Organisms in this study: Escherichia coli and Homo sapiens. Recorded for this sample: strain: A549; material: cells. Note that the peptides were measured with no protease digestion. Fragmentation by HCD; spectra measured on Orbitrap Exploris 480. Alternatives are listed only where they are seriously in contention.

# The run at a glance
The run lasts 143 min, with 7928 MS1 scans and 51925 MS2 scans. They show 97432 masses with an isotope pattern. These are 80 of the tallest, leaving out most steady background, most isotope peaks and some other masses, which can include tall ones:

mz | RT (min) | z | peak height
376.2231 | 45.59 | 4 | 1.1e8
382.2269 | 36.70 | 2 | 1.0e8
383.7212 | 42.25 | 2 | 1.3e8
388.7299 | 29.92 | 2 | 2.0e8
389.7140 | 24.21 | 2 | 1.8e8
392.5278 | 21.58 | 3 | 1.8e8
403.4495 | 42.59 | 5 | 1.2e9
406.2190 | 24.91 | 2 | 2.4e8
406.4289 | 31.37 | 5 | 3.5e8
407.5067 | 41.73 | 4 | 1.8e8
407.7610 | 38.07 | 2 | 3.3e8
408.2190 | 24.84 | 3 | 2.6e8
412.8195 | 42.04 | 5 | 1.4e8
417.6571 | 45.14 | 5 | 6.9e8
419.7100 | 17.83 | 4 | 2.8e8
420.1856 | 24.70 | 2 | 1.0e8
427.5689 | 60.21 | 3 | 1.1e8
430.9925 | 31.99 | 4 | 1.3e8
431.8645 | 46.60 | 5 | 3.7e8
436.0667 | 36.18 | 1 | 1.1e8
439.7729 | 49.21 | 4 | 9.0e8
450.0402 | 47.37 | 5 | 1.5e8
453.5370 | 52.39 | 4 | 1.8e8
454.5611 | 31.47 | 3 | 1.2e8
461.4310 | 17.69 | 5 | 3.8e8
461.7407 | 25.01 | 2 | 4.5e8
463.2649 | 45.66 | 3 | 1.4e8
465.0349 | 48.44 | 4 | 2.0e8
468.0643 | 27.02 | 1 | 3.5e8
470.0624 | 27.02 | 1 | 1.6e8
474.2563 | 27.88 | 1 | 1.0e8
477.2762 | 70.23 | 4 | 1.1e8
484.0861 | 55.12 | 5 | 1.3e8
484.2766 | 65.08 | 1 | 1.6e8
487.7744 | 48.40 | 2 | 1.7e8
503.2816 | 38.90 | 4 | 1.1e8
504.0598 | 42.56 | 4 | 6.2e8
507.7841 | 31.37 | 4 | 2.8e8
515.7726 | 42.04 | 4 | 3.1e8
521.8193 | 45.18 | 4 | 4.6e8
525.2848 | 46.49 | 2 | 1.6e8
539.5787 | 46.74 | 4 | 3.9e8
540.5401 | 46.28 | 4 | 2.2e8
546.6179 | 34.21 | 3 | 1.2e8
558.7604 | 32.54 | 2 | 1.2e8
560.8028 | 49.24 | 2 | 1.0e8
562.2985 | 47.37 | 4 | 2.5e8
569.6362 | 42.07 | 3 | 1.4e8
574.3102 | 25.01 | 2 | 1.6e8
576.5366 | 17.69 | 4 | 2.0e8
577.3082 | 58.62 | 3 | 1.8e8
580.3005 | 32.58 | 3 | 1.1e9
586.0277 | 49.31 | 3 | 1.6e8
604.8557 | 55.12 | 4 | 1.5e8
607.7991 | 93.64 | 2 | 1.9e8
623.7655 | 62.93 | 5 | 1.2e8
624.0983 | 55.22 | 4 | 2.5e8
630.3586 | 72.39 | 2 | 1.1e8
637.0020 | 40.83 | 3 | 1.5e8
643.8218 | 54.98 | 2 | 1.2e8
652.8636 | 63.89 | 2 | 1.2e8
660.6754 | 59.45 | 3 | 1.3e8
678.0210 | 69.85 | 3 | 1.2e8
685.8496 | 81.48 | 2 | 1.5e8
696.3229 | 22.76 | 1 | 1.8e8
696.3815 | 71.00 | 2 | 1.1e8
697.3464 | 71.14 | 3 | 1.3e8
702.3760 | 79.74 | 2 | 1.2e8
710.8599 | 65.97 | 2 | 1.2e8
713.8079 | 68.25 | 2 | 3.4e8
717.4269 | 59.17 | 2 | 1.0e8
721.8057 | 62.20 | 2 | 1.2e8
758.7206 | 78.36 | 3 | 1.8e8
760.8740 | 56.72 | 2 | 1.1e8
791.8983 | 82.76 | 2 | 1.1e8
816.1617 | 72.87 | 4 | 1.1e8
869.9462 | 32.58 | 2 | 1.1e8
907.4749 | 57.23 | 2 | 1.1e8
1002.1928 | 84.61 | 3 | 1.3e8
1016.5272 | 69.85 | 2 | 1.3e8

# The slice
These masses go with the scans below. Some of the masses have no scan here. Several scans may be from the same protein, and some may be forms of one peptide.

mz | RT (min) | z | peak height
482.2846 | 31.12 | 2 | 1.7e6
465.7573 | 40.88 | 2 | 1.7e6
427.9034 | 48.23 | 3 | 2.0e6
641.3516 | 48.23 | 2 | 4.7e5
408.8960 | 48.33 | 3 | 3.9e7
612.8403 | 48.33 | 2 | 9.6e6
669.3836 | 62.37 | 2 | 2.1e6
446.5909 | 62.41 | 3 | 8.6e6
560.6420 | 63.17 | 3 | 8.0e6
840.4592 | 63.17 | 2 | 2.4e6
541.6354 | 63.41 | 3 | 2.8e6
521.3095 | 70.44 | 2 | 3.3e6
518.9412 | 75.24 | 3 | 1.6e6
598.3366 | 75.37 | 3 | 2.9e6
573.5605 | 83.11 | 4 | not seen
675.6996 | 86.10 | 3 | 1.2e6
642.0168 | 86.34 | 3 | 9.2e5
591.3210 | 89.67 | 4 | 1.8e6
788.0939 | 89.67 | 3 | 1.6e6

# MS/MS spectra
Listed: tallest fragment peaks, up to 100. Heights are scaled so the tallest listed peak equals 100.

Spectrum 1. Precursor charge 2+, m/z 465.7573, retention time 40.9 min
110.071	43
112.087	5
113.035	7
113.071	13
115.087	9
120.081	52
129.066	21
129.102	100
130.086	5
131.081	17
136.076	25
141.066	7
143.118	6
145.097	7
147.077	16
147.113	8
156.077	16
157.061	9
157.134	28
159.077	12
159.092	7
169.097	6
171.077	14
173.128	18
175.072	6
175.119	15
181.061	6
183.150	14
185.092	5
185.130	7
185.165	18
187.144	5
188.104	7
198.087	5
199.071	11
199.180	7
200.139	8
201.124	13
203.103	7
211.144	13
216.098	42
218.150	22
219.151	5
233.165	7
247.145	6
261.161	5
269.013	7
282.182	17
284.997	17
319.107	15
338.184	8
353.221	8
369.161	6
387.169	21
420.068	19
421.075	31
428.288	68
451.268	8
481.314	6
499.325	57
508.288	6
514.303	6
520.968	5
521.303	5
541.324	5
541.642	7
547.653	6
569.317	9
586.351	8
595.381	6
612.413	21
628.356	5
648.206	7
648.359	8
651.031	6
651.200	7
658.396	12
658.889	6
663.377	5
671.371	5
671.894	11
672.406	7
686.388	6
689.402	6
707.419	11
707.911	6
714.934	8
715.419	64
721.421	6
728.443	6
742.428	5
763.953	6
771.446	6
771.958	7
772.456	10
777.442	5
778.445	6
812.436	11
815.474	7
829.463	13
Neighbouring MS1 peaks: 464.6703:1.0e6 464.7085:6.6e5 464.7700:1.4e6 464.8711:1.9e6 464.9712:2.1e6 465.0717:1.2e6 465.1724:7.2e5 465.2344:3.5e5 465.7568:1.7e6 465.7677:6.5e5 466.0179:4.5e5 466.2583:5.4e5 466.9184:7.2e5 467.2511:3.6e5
Call: TNCLAPLAK
P(correct): 0.99
Not ruled out: n/a
Ions assigned: [(129.102, "y1-H2O"), (130.086, "y1-NH3"), (147.113, "y1"), (188.104, "a2"), (198.087, "b2-H2O"), (199.071, "b2-NH3"), (200.139, "y2-H2O"), (201.124, "y2-NH3"), (216.098, "b2"), (218.150, "y2"), (219.151, "y2 M+1"), (282.182, "int(LAP)"), (319.107, "b3"), (353.221, "int(APLA)"), (428.288, "y4"), (499.325, "y5"), (595.381, "y6-NH3"), (612.413, "y6"), (715.419, "y7"), (812.436, "y8-NH3"), (829.463, "y8")]

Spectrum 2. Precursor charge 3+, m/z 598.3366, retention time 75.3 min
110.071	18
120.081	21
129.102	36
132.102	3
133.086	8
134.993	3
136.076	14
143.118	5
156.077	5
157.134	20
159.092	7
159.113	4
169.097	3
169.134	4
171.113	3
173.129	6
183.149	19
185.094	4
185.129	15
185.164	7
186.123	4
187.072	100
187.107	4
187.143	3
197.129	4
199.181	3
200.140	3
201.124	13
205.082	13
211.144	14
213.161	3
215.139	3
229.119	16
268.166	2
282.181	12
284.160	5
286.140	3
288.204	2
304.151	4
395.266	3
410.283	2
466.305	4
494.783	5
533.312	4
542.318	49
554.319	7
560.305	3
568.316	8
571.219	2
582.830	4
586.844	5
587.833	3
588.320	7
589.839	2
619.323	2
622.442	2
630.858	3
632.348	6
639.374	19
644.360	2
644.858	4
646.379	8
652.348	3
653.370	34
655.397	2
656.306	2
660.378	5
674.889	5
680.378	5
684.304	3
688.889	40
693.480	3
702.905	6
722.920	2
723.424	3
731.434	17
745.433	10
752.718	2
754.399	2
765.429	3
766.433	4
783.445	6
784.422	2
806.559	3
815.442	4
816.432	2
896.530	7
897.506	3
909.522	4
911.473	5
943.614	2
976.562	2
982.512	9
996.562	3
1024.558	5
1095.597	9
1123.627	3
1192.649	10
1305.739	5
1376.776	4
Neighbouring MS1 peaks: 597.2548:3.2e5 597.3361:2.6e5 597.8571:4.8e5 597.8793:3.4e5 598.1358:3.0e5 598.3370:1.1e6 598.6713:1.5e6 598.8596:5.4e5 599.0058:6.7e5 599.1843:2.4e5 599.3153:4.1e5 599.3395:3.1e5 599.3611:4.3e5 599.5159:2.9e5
Call: LAPLAKVIHDNFGIVEG
P(correct): 0.99
Not ruled out: n/a
Ions assigned: [(110.071, "immonium H"), (120.081, "immonium F"), (157.134, "a2"), (185.129, "b2"), (187.072, "y2-H2O"), (205.082, "y2"), (282.181, "b3"), (286.140, "y3-H2O"), (304.151, "y3"), (395.266, "b4"), (466.305, "b5"), (586.844, "b11^2"), (660.378, "b12^2"), (680.378, "b13-NH3^2"), (688.889, "b13^2"), (745.433, "b14^2"), (806.559, "b8"), (943.614, "b9"), (1376.776, "b13")]

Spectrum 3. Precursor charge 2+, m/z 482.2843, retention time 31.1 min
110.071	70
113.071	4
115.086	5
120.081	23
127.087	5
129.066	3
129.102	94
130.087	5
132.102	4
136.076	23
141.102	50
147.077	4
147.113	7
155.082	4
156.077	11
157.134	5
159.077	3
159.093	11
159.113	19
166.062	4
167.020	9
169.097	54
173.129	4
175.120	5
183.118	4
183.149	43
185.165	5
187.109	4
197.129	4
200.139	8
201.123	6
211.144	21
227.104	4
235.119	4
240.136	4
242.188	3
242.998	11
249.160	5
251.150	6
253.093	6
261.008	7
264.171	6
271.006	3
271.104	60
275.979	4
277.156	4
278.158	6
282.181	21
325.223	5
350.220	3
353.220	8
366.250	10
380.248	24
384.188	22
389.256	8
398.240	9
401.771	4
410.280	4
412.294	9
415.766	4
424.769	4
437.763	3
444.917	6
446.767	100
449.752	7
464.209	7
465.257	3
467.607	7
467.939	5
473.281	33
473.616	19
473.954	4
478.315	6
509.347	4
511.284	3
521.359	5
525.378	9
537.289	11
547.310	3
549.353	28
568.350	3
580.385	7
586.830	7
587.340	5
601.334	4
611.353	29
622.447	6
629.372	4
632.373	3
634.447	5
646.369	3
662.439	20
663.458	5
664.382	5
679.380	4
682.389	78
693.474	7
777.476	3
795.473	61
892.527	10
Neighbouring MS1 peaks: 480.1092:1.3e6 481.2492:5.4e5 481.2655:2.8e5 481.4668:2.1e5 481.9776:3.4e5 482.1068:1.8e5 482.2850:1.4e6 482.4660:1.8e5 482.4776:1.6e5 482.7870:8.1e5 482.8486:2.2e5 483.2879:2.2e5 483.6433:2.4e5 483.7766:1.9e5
Call: APLAKVIHD
P(correct): 0.99
Not ruled out: n/a
Ions assigned: [(110.071, "immonium H"), (141.102, "a2"), (169.097, "b2"), (183.149, "int(PL-CO)"), (200.139, "int(AK)"), (211.144, "int(PL)"), (251.150, "int(IH)"), (253.093, "y2-H2O"), (264.171, "b3-H2O"), (271.104, "y2"), (282.181, "b3"), (325.223, "a4"), (350.220, "int(VIH)"), (353.220, "b4"), (384.188, "y3"), (398.240, "y7^2"), (410.280, "int(PLAK)"), (412.294, "int(LAKV)"), (415.766, "b8^2"), (437.763, "y8-H2O^2"), (446.767, "y8^2"), (473.281, "p-H2O^2"), (478.315, "int(KVIH)"), (509.347, "int(PLAKV)"), (580.385, "b6"), (611.353, "y5"), (664.382, "y6-H2O"), (682.389, "y6"), (795.473, "y7"), (892.527, "y8")]

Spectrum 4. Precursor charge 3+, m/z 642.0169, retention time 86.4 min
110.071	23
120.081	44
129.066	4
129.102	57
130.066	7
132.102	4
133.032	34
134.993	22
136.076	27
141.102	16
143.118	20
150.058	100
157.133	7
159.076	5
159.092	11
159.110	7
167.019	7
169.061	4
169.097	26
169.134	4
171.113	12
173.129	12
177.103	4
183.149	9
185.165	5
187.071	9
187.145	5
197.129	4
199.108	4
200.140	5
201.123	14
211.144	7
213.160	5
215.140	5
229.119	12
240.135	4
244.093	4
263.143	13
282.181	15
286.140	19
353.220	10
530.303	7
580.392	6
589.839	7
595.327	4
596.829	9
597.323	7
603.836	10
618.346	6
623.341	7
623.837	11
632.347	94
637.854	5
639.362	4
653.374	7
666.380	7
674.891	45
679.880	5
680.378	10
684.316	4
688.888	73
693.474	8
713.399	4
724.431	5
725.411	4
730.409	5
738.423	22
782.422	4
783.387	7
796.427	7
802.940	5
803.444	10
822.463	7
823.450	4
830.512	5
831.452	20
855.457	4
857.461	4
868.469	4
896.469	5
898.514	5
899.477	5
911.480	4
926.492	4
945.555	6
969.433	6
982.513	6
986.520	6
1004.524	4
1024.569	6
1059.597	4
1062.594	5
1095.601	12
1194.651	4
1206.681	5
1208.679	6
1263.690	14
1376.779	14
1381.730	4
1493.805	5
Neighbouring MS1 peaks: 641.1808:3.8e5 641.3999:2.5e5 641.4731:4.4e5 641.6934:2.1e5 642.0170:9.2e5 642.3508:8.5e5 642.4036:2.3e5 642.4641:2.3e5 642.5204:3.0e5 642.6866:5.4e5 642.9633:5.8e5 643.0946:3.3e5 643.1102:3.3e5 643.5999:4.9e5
Compared with scan 3, this peptide measures about 960.47 Da heavier. Recurring here: that scan's b2, b3 and b4.
Call: APLAKVIHDNFGIVEGLM
P(correct): 0.99
Not ruled out: n/a
Ions assigned: [(110.071, "immonium H"), (120.081, "immonium F"), (141.102, "a2"), (143.118, "int(GI-CO)"), (150.058, "y1"), (159.076, "int(EG-CO)"), (169.061, "int(EG-H2O)"), (169.097, "b2"), (171.113, "int(GI)"), (183.149, "int(PL-CO)"), (185.165, "int(VI-CO)"), (187.071, "int(EG)"), (200.140, "int(AK)"), (201.123, "int(VE-CO)"), (211.144, "int(PL)"), (213.160, "int(VI)"), (229.119, "int(VE)"), (263.143, "y2"), (282.181, "b3"), (286.140, "int(VEG)"), (353.220, "b4"), (530.303, "b10^2"), (595.327, "b11-NH3^2"), (603.836, "b11^2"), (623.341, "b12-H2O^2"), (623.837, "b12-NH3^2"), (632.347, "b12^2"), (679.880, "b13-H2O^2"), (680.378, "b13-NH3^2"), (688.888, "b13^2"), (693.474, "b7"), (738.423, "b14^2"), (802.940, "b15^2"), (803.444, "b15^2 M+1"), (831.452, "b16^2"), (945.555, "b9"), (1059.597, "b10"), (1206.681, "b11"), (1263.690, "b12"), (1376.779, "b13")]

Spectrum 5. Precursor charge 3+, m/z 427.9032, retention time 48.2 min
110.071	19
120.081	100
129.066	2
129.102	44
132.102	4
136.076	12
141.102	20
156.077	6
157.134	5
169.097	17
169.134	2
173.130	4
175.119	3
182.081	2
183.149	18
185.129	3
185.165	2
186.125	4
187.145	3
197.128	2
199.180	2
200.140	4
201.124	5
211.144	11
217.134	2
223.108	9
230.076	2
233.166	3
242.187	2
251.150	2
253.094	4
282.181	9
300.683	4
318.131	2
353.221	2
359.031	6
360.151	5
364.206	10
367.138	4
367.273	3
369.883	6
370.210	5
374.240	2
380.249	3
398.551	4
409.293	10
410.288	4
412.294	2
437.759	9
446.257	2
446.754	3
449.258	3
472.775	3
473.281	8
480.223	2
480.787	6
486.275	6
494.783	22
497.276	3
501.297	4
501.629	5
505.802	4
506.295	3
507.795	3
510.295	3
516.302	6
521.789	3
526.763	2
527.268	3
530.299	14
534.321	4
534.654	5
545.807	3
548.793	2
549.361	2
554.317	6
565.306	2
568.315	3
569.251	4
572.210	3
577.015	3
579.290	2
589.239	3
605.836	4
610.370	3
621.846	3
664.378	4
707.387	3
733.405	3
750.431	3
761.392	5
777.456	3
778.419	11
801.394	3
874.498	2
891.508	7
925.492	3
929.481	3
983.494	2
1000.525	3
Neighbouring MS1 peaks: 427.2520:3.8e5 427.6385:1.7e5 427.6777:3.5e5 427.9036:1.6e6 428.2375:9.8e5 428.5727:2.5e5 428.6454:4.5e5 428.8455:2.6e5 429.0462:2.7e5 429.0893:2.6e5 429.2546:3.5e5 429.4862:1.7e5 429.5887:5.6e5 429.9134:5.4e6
Compared with scan 3, the neutral mass is about 318.13 Da heavier. The peaks in common include scan 3's b2, b3 and b4. Moved by the same mass, divided by the ion's charge: that scan's y2 to 589.239 (y5 here), y5 to 929.481 (y8 here), y6 to 1000.525 (y9 here), y8^2 to 605.836 (y11^2 here).
Call: APLAKVIHDNFG
P(correct): 0.99
Not ruled out: n/a
Ions assigned: [(110.071, "immonium H"), (120.081, "immonium F"), (141.102, "a2"), (169.097, "b2"), (223.108, "y2"), (282.181, "b3"), (353.221, "b4"), (367.138, "int(HDN)"), (412.294, "int(LAKV)"), (473.281, "b9^2"), (480.223, "int(IHDN)"), (521.789, "b10-NH3^2"), (530.299, "b10^2"), (548.793, "y10-NH3^2"), (572.210, "y5-NH3"), (589.239, "y5"), (605.836, "y11^2"), (801.394, "y7"), (929.481, "y8"), (983.494, "y9-NH3"), (1000.525, "y9")]

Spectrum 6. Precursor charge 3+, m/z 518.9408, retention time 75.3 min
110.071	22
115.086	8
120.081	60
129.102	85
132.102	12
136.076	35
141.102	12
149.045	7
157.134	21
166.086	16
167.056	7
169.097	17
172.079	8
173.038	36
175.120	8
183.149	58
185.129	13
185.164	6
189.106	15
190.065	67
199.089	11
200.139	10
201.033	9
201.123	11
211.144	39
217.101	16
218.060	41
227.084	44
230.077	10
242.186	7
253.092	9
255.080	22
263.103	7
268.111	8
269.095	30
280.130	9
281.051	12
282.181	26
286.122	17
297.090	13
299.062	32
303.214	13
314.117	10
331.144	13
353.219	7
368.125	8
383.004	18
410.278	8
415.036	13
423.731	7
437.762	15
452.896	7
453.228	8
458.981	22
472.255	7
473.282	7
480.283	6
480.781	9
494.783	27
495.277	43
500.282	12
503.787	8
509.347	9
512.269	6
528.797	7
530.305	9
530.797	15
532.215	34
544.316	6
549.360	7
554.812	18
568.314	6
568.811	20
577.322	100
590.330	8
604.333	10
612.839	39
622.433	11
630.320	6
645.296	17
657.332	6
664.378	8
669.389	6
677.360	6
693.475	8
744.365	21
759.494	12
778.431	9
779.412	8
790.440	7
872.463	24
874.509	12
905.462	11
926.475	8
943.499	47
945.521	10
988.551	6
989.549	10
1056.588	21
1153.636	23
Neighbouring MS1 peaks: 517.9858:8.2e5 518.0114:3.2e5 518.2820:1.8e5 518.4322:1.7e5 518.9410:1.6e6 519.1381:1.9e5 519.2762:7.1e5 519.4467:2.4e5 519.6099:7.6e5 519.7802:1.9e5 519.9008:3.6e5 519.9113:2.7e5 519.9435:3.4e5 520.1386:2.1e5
Call: NCLAPLAKVIHDNF
P(correct): 0.99
Not ruled out: n/a
Ions assigned: [(110.071, "immonium H"), (120.081, "immonium F"), (166.086, "y1"), (190.065, "a2"), (201.033, "b2-NH3"), (218.060, "b2"), (263.103, "y2-NH3"), (280.130, "y2"), (282.181, "int(LAP)"), (314.117, "b3-NH3"), (331.144, "b3"), (353.219, "int(APLA)"), (410.278, "int(PLAK)"), (472.255, "y8^2"), (503.787, "b10-NH3^2"), (509.347, "int(PLAKV)"), (528.797, "y9^2"), (532.215, "y4"), (568.314, "y10-H2O^2"), (568.811, "y10-NH3^2"), (577.322, "y10^2"), (604.333, "y11-NH3^2"), (612.839, "y11^2"), (622.433, "int(PLAKVI)"), (645.296, "y5"), (669.389, "y12^2"), (744.365, "y6"), (872.463, "y7"), (926.475, "y8-NH3"), (943.499, "y8"), (1056.588, "y9"), (1153.636, "y10")]

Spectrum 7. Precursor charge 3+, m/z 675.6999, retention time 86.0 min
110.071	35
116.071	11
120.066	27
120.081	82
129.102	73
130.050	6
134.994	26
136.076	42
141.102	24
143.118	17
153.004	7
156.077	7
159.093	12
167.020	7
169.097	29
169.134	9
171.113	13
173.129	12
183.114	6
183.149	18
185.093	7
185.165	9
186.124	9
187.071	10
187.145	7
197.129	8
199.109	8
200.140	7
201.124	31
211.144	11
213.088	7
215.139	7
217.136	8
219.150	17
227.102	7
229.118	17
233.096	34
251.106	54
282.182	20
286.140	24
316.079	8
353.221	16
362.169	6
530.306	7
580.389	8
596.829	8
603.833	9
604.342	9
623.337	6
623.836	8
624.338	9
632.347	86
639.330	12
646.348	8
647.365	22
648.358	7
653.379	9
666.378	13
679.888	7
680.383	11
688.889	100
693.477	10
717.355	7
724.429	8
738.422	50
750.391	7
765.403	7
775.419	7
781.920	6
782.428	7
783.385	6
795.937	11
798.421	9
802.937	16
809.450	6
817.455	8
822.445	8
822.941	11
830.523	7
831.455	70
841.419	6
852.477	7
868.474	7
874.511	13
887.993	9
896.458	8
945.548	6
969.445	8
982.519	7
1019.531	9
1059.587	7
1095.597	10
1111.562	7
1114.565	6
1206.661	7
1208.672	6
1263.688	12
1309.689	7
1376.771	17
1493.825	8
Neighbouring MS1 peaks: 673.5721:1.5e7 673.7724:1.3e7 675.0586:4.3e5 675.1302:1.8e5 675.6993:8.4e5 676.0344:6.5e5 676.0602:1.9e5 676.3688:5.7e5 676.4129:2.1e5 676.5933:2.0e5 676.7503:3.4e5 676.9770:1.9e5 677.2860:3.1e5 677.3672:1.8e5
Relative to scan 4, the neutral mass is about 101.05 Da heavier. Shared peaks include that scan's b11^2, b12, b12^2, b13, b13^2, b14^2, b15^2 and b16^2. Moved by the same mass: scan 4's y1 to 251.106 (y2 here).
Call: APLAKVIHDNFGIVEGLMT
P(correct): 0.99
Not ruled out: n/a
Ions assigned: [(110.071, "immonium H"), (120.066, "y1"), (120.081, "immonium F"), (141.102, "a2"), (143.118, "int(GI-CO)"), (169.097, "b2"), (171.113, "int(GI)"), (183.149, "int(PL-CO)"), (187.071, "int(EG)"), (200.140, "int(AK)"), (201.124, "int(VE-CO)"), (211.144, "int(PL)"), (229.118, "int(VE)"), (233.096, "y2-H2O"), (251.106, "y2"), (282.182, "b3"), (286.140, "int(VEG)"), (353.221, "b4"), (530.306, "b10^2"), (580.389, "b6"), (603.833, "b11^2"), (623.337, "b12-H2O^2"), (623.836, "b12-NH3^2"), (624.338, "b12-NH3^2 M+1"), (632.347, "b12^2"), (679.888, "b13-H2O^2"), (680.383, "b13-NH3^2"), (688.889, "b13^2"), (693.477, "b7"), (738.422, "b14^2"), (802.937, "b15^2"), (822.445, "b16-H2O^2"), (822.941, "b16-NH3^2"), (830.523, "b8"), (831.455, "b16^2"), (887.993, "b17^2"), (945.548, "b9"), (1059.587, "b10"), (1206.661, "b11"), (1263.688, "b12"), (1376.771, "b13")]

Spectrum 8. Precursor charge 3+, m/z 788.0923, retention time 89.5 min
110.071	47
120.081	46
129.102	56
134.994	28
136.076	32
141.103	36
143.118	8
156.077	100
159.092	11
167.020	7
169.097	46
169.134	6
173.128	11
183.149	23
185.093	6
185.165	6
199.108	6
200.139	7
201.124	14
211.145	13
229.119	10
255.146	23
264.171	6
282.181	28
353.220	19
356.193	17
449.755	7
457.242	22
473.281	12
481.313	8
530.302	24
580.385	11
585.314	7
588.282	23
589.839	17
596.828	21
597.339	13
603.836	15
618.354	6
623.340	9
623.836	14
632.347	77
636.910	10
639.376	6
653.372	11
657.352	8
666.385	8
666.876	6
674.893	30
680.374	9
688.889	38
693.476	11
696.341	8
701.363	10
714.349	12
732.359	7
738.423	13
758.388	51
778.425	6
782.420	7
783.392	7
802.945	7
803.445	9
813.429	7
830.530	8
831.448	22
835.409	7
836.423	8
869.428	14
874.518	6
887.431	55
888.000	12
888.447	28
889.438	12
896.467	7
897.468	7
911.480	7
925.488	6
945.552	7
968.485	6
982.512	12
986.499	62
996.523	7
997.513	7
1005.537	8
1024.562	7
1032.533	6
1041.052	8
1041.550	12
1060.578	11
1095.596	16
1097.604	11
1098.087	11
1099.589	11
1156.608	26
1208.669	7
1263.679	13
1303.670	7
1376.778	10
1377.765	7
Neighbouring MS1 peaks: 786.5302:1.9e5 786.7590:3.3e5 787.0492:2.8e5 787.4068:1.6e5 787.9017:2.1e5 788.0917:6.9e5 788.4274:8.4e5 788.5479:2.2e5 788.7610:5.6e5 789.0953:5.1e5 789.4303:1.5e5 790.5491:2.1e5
Relative to scan 7, the neutral mass is about 337.18 Da heavier. Recurring here: that scan's b12, b12^2, b13, b13^2, b14^2, b15^2, b16^2 and b17^2. Shifted by that mass: that scan's y1 to 457.242 (y4 here), y2 to 588.282 (y5 here).
Call: APLAKVIHDNFGIVEGLMTTVH
P(correct): 0.99
Not ruled out: n/a
Ions assigned: [(110.071, "immonium H"), (120.081, "immonium F"), (141.103, "a2"), (156.077, "y1"), (169.097, "b2"), (173.128, "int(TV-CO)"), (183.149, "int(PL-CO)"), (200.139, "int(AK)"), (201.124, "int(TV)"), (211.145, "int(PL)"), (229.119, "int(VE)"), (255.146, "y2"), (264.171, "b3-H2O"), (282.181, "b3"), (353.220, "b4"), (356.193, "y3"), (457.242, "y4"), (473.281, "b9^2"), (481.313, "b5"), (530.302, "b10^2"), (580.385, "b6"), (588.282, "y5"), (603.836, "b11^2"), (623.340, "b12-H2O^2"), (623.836, "b12-NH3^2"), (632.347, "b12^2"), (680.374, "b13-NH3^2"), (688.889, "b13^2"), (693.476, "b7"), (701.363, "y6"), (738.423, "b14^2"), (758.388, "y7"), (782.420, "p-NH3^3"), (802.945, "b15^2"), (803.445, "b15^2 M+1"), (830.530, "b8"), (831.448, "b16^2"), (835.409, "y15^2"), (869.428, "y8-H2O"), (887.431, "y8"), (888.000, "b17^2"), (945.552, "b9"), (968.485, "y9-H2O"), (986.499, "y9"), (996.523, "y18-H2O^2"), (1005.537, "y18^2"), (1032.533, "y19-NH3^2"), (1041.052, "y19^2"), (1041.550, "y19^2 M+1"), (1095.596, "b21-NH3^2"), (1097.604, "y20^2"), (1099.589, "y10"), (1156.608, "y11"), (1263.679, "b12"), (1303.670, "y12"), (1376.778, "b13")]

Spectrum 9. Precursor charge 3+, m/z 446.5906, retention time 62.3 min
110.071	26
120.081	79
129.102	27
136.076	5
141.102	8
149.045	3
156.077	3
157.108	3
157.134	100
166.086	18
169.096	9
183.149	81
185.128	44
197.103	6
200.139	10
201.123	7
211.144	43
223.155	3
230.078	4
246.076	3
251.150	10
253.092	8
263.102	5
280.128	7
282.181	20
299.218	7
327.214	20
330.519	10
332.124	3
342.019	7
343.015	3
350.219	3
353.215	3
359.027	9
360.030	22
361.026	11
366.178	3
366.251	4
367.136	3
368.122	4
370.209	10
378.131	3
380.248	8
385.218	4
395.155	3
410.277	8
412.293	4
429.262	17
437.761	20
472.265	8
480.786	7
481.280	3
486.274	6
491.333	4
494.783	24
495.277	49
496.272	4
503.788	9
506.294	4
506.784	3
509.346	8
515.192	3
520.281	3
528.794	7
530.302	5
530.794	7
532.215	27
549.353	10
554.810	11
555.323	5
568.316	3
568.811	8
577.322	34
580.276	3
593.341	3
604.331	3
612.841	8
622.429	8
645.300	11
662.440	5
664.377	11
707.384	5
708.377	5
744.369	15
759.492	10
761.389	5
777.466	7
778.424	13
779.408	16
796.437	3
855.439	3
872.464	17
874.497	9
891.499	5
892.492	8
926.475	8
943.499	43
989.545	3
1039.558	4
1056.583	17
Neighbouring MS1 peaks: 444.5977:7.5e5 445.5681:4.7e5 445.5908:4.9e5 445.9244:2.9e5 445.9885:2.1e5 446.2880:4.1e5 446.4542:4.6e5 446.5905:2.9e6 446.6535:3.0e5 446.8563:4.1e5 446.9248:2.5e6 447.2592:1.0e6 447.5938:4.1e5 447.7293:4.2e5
Against scan 6, the neutral mass is about 217.05 Da lighter. Shared peaks include scan 6's y5, y6, y7, y8, y9, y9^2, y10^2 and y11^2.
Call: LAPLAKVIHDNF
P(correct): 0.99
Not ruled out: n/a
Ions assigned: [(110.071, "immonium H"), (120.081, "immonium F"), (141.102, "int(AP-CO)"), (157.134, "a2"), (166.086, "y1"), (169.096, "int(AP)"), (183.149, "int(PL-CO)"), (185.128, "b2"), (200.139, "int(AK)"), (211.144, "int(PL)"), (223.155, "int(IH-CO)"), (230.078, "int(DN)"), (251.150, "int(IH)"), (253.092, "int(HD)"), (263.102, "y2-NH3"), (280.128, "y2"), (282.181, "b3"), (350.219, "int(VIH)"), (366.178, "int(IHD)"), (367.136, "int(HDN)"), (378.131, "y3-NH3"), (385.218, "y10^3"), (395.155, "y3"), (410.277, "int(PLAK)"), (412.293, "int(LAKV)"), (509.346, "int(PLAKV)"), (515.192, "y4-NH3"), (520.281, "y9-NH3^2"), (528.794, "y9^2"), (532.215, "y4"), (568.316, "y10-H2O^2"), (568.811, "y10-NH3^2"), (577.322, "y10^2"), (604.331, "y11-NH3^2"), (612.841, "y11^2"), (622.429, "int(PLAKVI)"), (645.300, "y5"), (744.369, "y6"), (855.439, "y7-NH3"), (872.464, "y7"), (926.475, "y8-NH3"), (943.499, "y8"), (1039.558, "y9-NH3"), (1056.583, "y9")]

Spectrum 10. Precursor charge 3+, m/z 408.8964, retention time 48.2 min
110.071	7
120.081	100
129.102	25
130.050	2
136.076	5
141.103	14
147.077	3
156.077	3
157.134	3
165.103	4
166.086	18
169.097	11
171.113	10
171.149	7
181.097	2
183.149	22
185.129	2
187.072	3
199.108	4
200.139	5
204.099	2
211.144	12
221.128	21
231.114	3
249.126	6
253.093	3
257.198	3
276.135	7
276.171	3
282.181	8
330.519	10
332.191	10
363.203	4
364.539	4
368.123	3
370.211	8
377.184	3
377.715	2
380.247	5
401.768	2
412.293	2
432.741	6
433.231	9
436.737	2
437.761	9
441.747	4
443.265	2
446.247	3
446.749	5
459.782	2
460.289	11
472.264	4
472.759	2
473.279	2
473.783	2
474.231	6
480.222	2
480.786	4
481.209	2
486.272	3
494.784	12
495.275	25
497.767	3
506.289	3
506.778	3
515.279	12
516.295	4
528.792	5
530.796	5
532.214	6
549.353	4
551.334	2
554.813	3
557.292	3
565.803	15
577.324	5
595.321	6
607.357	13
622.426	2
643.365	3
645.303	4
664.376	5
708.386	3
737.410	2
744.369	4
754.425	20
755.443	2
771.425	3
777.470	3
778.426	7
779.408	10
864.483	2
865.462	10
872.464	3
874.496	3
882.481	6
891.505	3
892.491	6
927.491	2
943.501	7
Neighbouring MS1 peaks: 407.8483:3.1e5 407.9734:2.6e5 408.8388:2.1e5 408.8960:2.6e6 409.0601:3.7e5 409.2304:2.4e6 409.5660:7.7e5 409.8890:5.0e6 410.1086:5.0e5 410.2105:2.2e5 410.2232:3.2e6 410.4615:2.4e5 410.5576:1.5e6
Against scan 5, the neutral mass is about 57.02 Da lighter. Recurring here: that scan's b2, b3 and b9^2. Moved by the same mass: scan 5's y2 to 166.086 (y1 here), y5 to 532.214 (y4 here), y7 to 744.369 (y6 here), y8 to 872.464 (y7 here), y9 to 943.501 (y8 here).
Call: APLAKVIHDNF
P(correct): 0.99
Not ruled out: n/a
Ions assigned: [(110.071, "immonium H"), (120.081, "immonium F"), (141.103, "a2"), (166.086, "y1"), (169.097, "b2"), (282.181, "b3"), (412.293, "int(LAKV)"), (436.737, "y7^2"), (473.279, "b9^2"), (473.783, "b9^2 M+1"), (480.222, "int(IHDN)"), (528.792, "y9^2"), (532.214, "y4"), (577.324, "y10^2"), (622.426, "int(PLAKVI)"), (645.303, "y5"), (744.369, "y6"), (872.464, "y7"), (943.501, "y8")]
Likely interfering peptide: PTFQFFKKGQ [z=3] - y1 147.077, b2 199.108, y2 204.099, y3 332.191, y4 460.289, b4 474.231, y5 607.357, y6 754.425, y7 882.481

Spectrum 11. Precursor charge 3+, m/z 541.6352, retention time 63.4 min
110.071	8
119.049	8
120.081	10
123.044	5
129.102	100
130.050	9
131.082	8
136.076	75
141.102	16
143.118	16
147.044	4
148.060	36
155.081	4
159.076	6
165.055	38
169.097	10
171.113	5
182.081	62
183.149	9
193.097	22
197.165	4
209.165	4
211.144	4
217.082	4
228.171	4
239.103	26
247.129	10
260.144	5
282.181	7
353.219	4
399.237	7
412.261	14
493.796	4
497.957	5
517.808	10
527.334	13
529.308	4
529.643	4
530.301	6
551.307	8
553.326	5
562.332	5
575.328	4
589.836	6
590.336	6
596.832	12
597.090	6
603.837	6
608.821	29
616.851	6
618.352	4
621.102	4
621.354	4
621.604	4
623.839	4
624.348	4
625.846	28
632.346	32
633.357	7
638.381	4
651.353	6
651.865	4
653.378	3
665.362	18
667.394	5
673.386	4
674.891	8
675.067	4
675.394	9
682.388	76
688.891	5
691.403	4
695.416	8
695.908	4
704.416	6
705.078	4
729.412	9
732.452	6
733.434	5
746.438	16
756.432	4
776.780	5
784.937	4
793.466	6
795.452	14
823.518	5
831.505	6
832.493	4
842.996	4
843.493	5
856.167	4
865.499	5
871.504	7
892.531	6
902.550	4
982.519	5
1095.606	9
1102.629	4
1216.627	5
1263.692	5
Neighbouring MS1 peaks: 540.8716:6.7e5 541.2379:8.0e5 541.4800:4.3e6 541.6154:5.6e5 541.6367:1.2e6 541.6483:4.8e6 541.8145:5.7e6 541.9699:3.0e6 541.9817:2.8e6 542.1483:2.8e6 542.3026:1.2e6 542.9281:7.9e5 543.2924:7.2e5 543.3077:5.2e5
Against scan 4, this peptide measures about 301.15 Da lighter. The peaks in common include that scan's b2, b3, b4, b10^2, b11^2, b12, b12^2 and b13^2.
Call: APLAKVIHDNFGIVE
P(correct): 0.99
Not ruled out: n/a
Ions assigned: [(110.071, "immonium H"), (120.081, "immonium F"), (130.050, "y1-H2O"), (141.102, "a2"), (148.060, "y1"), (169.097, "b2"), (247.129, "y2"), (282.181, "b3"), (353.219, "b4"), (530.301, "b10^2"), (603.837, "b11^2"), (623.839, "b12-NH3^2"), (632.346, "b12^2"), (688.891, "b13^2"), (729.412, "b14-H2O^2"), (1263.692, "b12")]

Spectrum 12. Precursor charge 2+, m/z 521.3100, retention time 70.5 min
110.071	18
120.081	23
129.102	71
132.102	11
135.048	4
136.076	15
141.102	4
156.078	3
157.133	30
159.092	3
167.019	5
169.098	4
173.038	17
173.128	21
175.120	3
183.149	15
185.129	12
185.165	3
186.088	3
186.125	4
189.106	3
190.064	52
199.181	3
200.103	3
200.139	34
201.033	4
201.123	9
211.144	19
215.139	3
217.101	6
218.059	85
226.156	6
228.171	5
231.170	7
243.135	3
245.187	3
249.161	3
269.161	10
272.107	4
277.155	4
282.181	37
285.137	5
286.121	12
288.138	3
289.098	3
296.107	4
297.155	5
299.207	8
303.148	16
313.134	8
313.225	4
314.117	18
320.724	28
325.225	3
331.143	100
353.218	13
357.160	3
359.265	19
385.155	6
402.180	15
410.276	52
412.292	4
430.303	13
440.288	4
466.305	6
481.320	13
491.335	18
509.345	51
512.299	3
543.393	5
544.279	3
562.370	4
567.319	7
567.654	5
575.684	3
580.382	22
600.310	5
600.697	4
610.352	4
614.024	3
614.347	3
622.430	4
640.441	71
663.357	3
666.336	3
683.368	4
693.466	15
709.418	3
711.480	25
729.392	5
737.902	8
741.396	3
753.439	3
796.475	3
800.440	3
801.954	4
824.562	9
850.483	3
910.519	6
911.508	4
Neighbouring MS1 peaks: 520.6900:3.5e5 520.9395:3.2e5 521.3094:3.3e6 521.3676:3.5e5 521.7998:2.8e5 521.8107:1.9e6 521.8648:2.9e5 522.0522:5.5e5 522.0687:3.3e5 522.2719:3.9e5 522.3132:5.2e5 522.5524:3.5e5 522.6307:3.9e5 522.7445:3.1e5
Against scan 6, this peptide measures about 513.20 Da lighter. The peaks in common include scan 6's b2 and b3. Shifted by that mass: scan 6's y5 to 132.102 (y1 here), y6 to 231.170 (y2 here), y7 to 359.265 (y3 here), y8 to 430.303 (y4 here), y9 to 543.393 (y5 here).
Call: NCLAPLAKVI
P(correct): 0.99
Not ruled out: n/a
Ions assigned: [(132.102, "y1"), (141.102, "int(AP-CO)"), (157.133, "int(LA-CO)"), (169.098, "int(AP)"), (183.149, "int(PL-CO)"), (185.129, "int(LA)"), (189.106, "int(CL-CO)"), (190.064, "a2"), (200.139, "int(AK)"), (201.033, "b2-NH3"), (211.144, "int(PL)"), (217.101, "int(CL)"), (218.059, "b2"), (228.171, "int(KV)"), (231.170, "y2"), (282.181, "int(LAP)"), (288.138, "int(CLA)"), (299.207, "int(AKV)"), (303.148, "a3"), (313.134, "b3-H2O"), (313.225, "int(LAK)"), (314.117, "b3-NH3"), (320.724, "y6^2"), (331.143, "b3"), (353.218, "int(APLA)"), (359.265, "y3"), (385.155, "b4-NH3"), (402.180, "b4"), (410.276, "int(PLAK)"), (412.292, "y4-H2O"), (430.303, "y4"), (509.345, "int(PLAKV)"), (512.299, "p-H2O^2"), (543.393, "y5"), (640.441, "y6"), (666.336, "b7-NH3"), (711.480, "y7"), (824.562, "y8"), (910.519, "b9")]

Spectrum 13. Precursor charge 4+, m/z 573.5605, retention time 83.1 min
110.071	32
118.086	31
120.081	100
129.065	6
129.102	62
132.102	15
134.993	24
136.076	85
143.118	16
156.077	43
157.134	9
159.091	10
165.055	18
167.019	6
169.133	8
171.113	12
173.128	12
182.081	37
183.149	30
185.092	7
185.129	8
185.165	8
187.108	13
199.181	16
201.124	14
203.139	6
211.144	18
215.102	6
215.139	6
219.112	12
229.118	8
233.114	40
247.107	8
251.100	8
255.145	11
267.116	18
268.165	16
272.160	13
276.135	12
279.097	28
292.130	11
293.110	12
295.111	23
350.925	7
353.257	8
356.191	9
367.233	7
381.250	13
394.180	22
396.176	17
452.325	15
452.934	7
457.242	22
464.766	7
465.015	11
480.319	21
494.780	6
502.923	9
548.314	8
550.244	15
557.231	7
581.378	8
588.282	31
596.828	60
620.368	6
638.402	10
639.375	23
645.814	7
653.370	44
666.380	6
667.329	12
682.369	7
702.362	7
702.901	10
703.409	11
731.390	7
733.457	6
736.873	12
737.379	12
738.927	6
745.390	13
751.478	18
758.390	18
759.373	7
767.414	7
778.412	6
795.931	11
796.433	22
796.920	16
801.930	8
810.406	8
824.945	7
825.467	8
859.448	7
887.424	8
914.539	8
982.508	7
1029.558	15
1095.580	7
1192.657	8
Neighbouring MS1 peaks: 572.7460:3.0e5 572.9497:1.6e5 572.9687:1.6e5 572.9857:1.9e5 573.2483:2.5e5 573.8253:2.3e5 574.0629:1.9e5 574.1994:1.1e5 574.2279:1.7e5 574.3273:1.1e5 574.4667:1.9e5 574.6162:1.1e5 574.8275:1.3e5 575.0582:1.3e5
Compared with scan 8, this peptide measures about 71.04 Da lighter. Recurring here: scan 8's y1, y2, y3, y4, y5, y7 and y8. Shifted by that mass, divided by the ion's charge: scan 8's b3 to 211.144 (b2 here), b10^2 to 494.780 (b9^2 here), b12 to 1192.657 (b11 here), b12^2 to 596.828 (b11^2 here), b13^2 to 653.370 (b12^2 here).
Call: PLAKVIHDNFGIVEGLMTTVH
P(correct): 0.99
Not ruled out: n/a
Ions assigned: [(110.071, "immonium H"), (120.081, "immonium F"), (156.077, "y1"), (183.149, "a2"), (211.144, "b2"), (255.145, "y2"), (356.191, "y3"), (457.242, "y4"), (494.780, "b9^2"), (588.282, "y5"), (596.828, "b11^2"), (653.370, "b12^2"), (702.901, "b13^2"), (703.409, "b13^2 M+1"), (758.390, "y7"), (767.414, "b14^2"), (795.931, "b15^2"), (887.424, "y8"), (1192.657, "b11")]

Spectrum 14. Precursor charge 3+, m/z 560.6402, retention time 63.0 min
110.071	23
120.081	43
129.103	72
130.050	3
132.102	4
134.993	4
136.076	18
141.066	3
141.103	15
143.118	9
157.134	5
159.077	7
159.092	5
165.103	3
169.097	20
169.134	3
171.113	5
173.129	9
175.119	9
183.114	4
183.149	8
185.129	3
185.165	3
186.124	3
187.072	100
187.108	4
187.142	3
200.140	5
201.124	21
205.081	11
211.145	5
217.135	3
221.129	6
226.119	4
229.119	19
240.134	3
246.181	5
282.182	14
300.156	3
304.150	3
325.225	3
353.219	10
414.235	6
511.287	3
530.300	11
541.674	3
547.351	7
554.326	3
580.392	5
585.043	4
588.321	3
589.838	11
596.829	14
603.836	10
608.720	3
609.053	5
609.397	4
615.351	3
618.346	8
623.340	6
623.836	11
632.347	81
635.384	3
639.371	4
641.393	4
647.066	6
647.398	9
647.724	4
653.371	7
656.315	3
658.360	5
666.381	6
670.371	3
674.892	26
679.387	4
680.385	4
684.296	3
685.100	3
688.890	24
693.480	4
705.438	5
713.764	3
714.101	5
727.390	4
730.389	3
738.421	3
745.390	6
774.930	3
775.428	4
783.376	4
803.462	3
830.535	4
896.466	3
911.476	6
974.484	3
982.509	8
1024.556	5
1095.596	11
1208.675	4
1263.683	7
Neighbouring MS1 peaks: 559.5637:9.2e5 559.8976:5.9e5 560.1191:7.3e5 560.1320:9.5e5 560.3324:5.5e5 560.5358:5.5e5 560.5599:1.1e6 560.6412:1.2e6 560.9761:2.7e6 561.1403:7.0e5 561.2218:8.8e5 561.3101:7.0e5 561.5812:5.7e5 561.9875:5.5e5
Against scan 11, the neutral mass is about 57.02 Da heavier. The peaks in common include scan 11's b2, b3, b4, b10^2, b11^2, b12, b12^2 and b13^2. Shifted by that mass: scan 11's y1 to 205.081 (y2 here), y2 to 304.150 (y3 here).
Call: APLAKVIHDNFGIVEG
P(correct): 0.99
Not ruled out: n/a
Ions assigned: [(110.071, "immonium H"), (120.081, "immonium F"), (141.103, "a2"), (143.118, "int(GI-CO)"), (157.134, "int(LA-CO)"), (169.097, "b2"), (171.113, "int(GI)"), (183.149, "int(PL-CO)"), (185.129, "int(LA)"), (187.072, "y2-H2O"), (200.140, "int(AK)"), (201.124, "int(VE-CO)"), (205.081, "y2"), (211.145, "int(PL)"), (229.119, "int(VE)"), (282.182, "b3"), (304.150, "y3"), (325.225, "a4"), (353.219, "b4"), (530.300, "b10^2"), (603.836, "b11^2"), (623.340, "b12-H2O^2"), (623.836, "b12-NH3^2"), (632.347, "b12^2"), (688.890, "b13^2"), (738.421, "b14^2"), (1263.683, "b12")]

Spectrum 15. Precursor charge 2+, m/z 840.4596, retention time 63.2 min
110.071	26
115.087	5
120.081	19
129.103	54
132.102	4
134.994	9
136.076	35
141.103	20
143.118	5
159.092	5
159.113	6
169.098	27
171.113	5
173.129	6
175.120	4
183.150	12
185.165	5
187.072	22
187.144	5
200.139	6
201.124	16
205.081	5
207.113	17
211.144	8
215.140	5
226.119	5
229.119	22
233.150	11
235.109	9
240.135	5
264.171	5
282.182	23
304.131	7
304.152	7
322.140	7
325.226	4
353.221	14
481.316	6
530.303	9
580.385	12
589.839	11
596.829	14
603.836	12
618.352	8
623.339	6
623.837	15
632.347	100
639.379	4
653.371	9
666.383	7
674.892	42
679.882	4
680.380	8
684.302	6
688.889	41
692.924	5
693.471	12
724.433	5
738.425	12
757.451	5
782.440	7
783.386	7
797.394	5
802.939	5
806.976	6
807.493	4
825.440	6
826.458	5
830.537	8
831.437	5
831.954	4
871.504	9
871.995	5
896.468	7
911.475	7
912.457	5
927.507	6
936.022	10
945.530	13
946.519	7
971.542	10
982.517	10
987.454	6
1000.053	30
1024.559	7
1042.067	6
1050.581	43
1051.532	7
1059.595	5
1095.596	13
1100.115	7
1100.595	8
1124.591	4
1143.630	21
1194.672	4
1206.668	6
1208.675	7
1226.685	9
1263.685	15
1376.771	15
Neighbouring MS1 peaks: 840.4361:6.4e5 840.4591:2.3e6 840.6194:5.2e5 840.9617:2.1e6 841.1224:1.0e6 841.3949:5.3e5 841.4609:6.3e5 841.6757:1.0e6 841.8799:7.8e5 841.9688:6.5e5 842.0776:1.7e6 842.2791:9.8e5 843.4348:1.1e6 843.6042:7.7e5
Same neutral mass as scan 14, at another charge and at about the same time. Recurring here: that scan's b10^2, b11^2, b12, b12^2, b13^2, b14^2, y2 and y3.
Call: APLAKVIHDNFGIVEG
P(correct): 0.99
Not ruled out: n/a
Ions assigned: [(110.071, "immonium H"), (120.081, "immonium F"), (141.103, "a2"), (143.118, "int(GI-CO)"), (169.098, "b2"), (171.113, "int(GI)"), (183.150, "int(PL-CO)"), (187.072, "y2-H2O"), (200.139, "int(AK)"), (201.124, "int(VE-CO)"), (205.081, "y2"), (211.144, "int(PL)"), (229.119, "int(VE)"), (264.171, "b3-H2O"), (282.182, "b3"), (304.152, "y3"), (325.226, "a4"), (353.221, "b4"), (481.316, "b5"), (530.303, "b10^2"), (580.385, "b6"), (603.836, "b11^2"), (623.339, "b12-H2O^2"), (623.837, "b12-NH3^2"), (632.347, "b12^2"), (679.882, "b13-H2O^2"), (680.380, "b13-NH3^2"), (688.889, "b13^2"), (693.471, "b7"), (738.425, "b14^2"), (802.939, "b15^2"), (830.537, "b8"), (831.954, "p-NH3^2"), (987.454, "y9"), (1059.595, "b10"), (1206.668, "b11"), (1263.685, "b12"), (1376.771, "b13")]

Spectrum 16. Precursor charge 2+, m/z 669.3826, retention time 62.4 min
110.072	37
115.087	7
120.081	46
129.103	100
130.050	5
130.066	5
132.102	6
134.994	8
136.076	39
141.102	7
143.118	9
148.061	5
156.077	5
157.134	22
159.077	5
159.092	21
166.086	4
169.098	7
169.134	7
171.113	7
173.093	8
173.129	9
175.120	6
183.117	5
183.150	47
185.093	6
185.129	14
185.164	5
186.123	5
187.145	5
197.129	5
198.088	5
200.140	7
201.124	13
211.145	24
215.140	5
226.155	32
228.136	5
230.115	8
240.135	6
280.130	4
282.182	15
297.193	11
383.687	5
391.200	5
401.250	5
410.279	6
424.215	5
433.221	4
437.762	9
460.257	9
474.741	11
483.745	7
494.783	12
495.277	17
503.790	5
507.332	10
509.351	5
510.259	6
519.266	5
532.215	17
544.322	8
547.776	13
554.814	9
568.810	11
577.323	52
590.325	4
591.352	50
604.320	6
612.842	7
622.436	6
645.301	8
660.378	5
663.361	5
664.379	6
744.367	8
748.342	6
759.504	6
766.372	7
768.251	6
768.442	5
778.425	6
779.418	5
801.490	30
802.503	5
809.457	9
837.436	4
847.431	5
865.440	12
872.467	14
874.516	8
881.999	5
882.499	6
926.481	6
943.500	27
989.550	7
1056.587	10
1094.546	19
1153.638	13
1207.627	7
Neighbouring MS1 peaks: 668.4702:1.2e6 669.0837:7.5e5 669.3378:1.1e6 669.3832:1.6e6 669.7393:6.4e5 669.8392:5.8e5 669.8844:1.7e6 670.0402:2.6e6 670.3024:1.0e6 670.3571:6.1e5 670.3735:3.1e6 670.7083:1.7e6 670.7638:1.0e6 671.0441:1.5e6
Same neutral mass as scan 9, at another charge and at about the same time. Recurring here: scan 9's y4, y5, y6, y7, y8, y9, y10^2 and y11^2.
Call: LAPLAKVIHDNF
P(correct): 0.99
Not ruled out: n/a
Ions assigned: [(110.072, "immonium H"), (120.081, "immonium F"), (157.134, "a2"), (166.086, "y1"), (185.129, "b2"), (280.130, "y2"), (282.182, "b3"), (410.279, "int(PLAK)"), (532.215, "y4"), (568.810, "y10-NH3^2"), (577.323, "y10^2"), (612.842, "y11^2"), (645.301, "y5"), (660.378, "p-H2O^2"), (744.367, "y6"), (872.467, "y7"), (926.481, "y8-NH3"), (943.500, "y8"), (1056.587, "y9"), (1153.638, "y10")]
Likely interfering peptide: KMHGGGPTVTAGLPLPKAYI [z=3] - y1 132.102, y5 591.352, b8 766.372, y7 801.490, b9 865.440, b12 1094.546, b13 1207.627

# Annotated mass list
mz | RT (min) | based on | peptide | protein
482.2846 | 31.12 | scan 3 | APLAKVIHD | GAPDH
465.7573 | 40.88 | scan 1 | TNCLAPLAK | GAPDH (or a close relative)
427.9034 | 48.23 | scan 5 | APLAKVIHDNFG | GAPDH
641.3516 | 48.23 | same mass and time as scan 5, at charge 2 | APLAKVIHDNFG | GAPDH
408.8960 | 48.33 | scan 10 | APLAKVIHDNF | GAPDH
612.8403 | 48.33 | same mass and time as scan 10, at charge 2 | APLAKVIHDNF | GAPDH
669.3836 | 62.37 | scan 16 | LAPLAKVIHDNF | GAPDH
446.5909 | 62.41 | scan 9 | LAPLAKVIHDNF | GAPDH
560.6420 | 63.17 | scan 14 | APLAKVIHDNFGIVEG | GAPDH
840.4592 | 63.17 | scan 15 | APLAKVIHDNFGIVEG | GAPDH
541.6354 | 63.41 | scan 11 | APLAKVIHDNFGIVE | GAPDH
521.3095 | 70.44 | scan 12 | NCLAPLAKVI | GAPDH (or a close relative)
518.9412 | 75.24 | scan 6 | NCLAPLAKVIHDNF | GAPDH
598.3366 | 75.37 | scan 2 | LAPLAKVIHDNFGIVEG | GAPDH
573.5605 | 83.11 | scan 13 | PLAKVIHDNFGIVEGLMTTVH | GAPDH
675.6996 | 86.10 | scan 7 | APLAKVIHDNFGIVEGLMT | GAPDH
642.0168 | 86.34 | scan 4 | APLAKVIHDNFGIVEGLM | GAPDH
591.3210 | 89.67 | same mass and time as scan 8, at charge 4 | APLAKVIHDNFGIVEGLMTTVH | GAPDH
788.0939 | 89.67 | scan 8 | APLAKVIHDNFGIVEGLMTTVH | GAPDH

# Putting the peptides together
- Scans 1, 2, 3, 4, 5, 6, 7, 8, 9, 10, 11, 12, 13, 14, 15 and 16: 14 peptides of Glyceraldehyde-3-phosphate dehydrogenase (GAPDH, P04406). These scans cover residues 154-179 of its 335 residues. 2 of the peptides could also come from a close relative.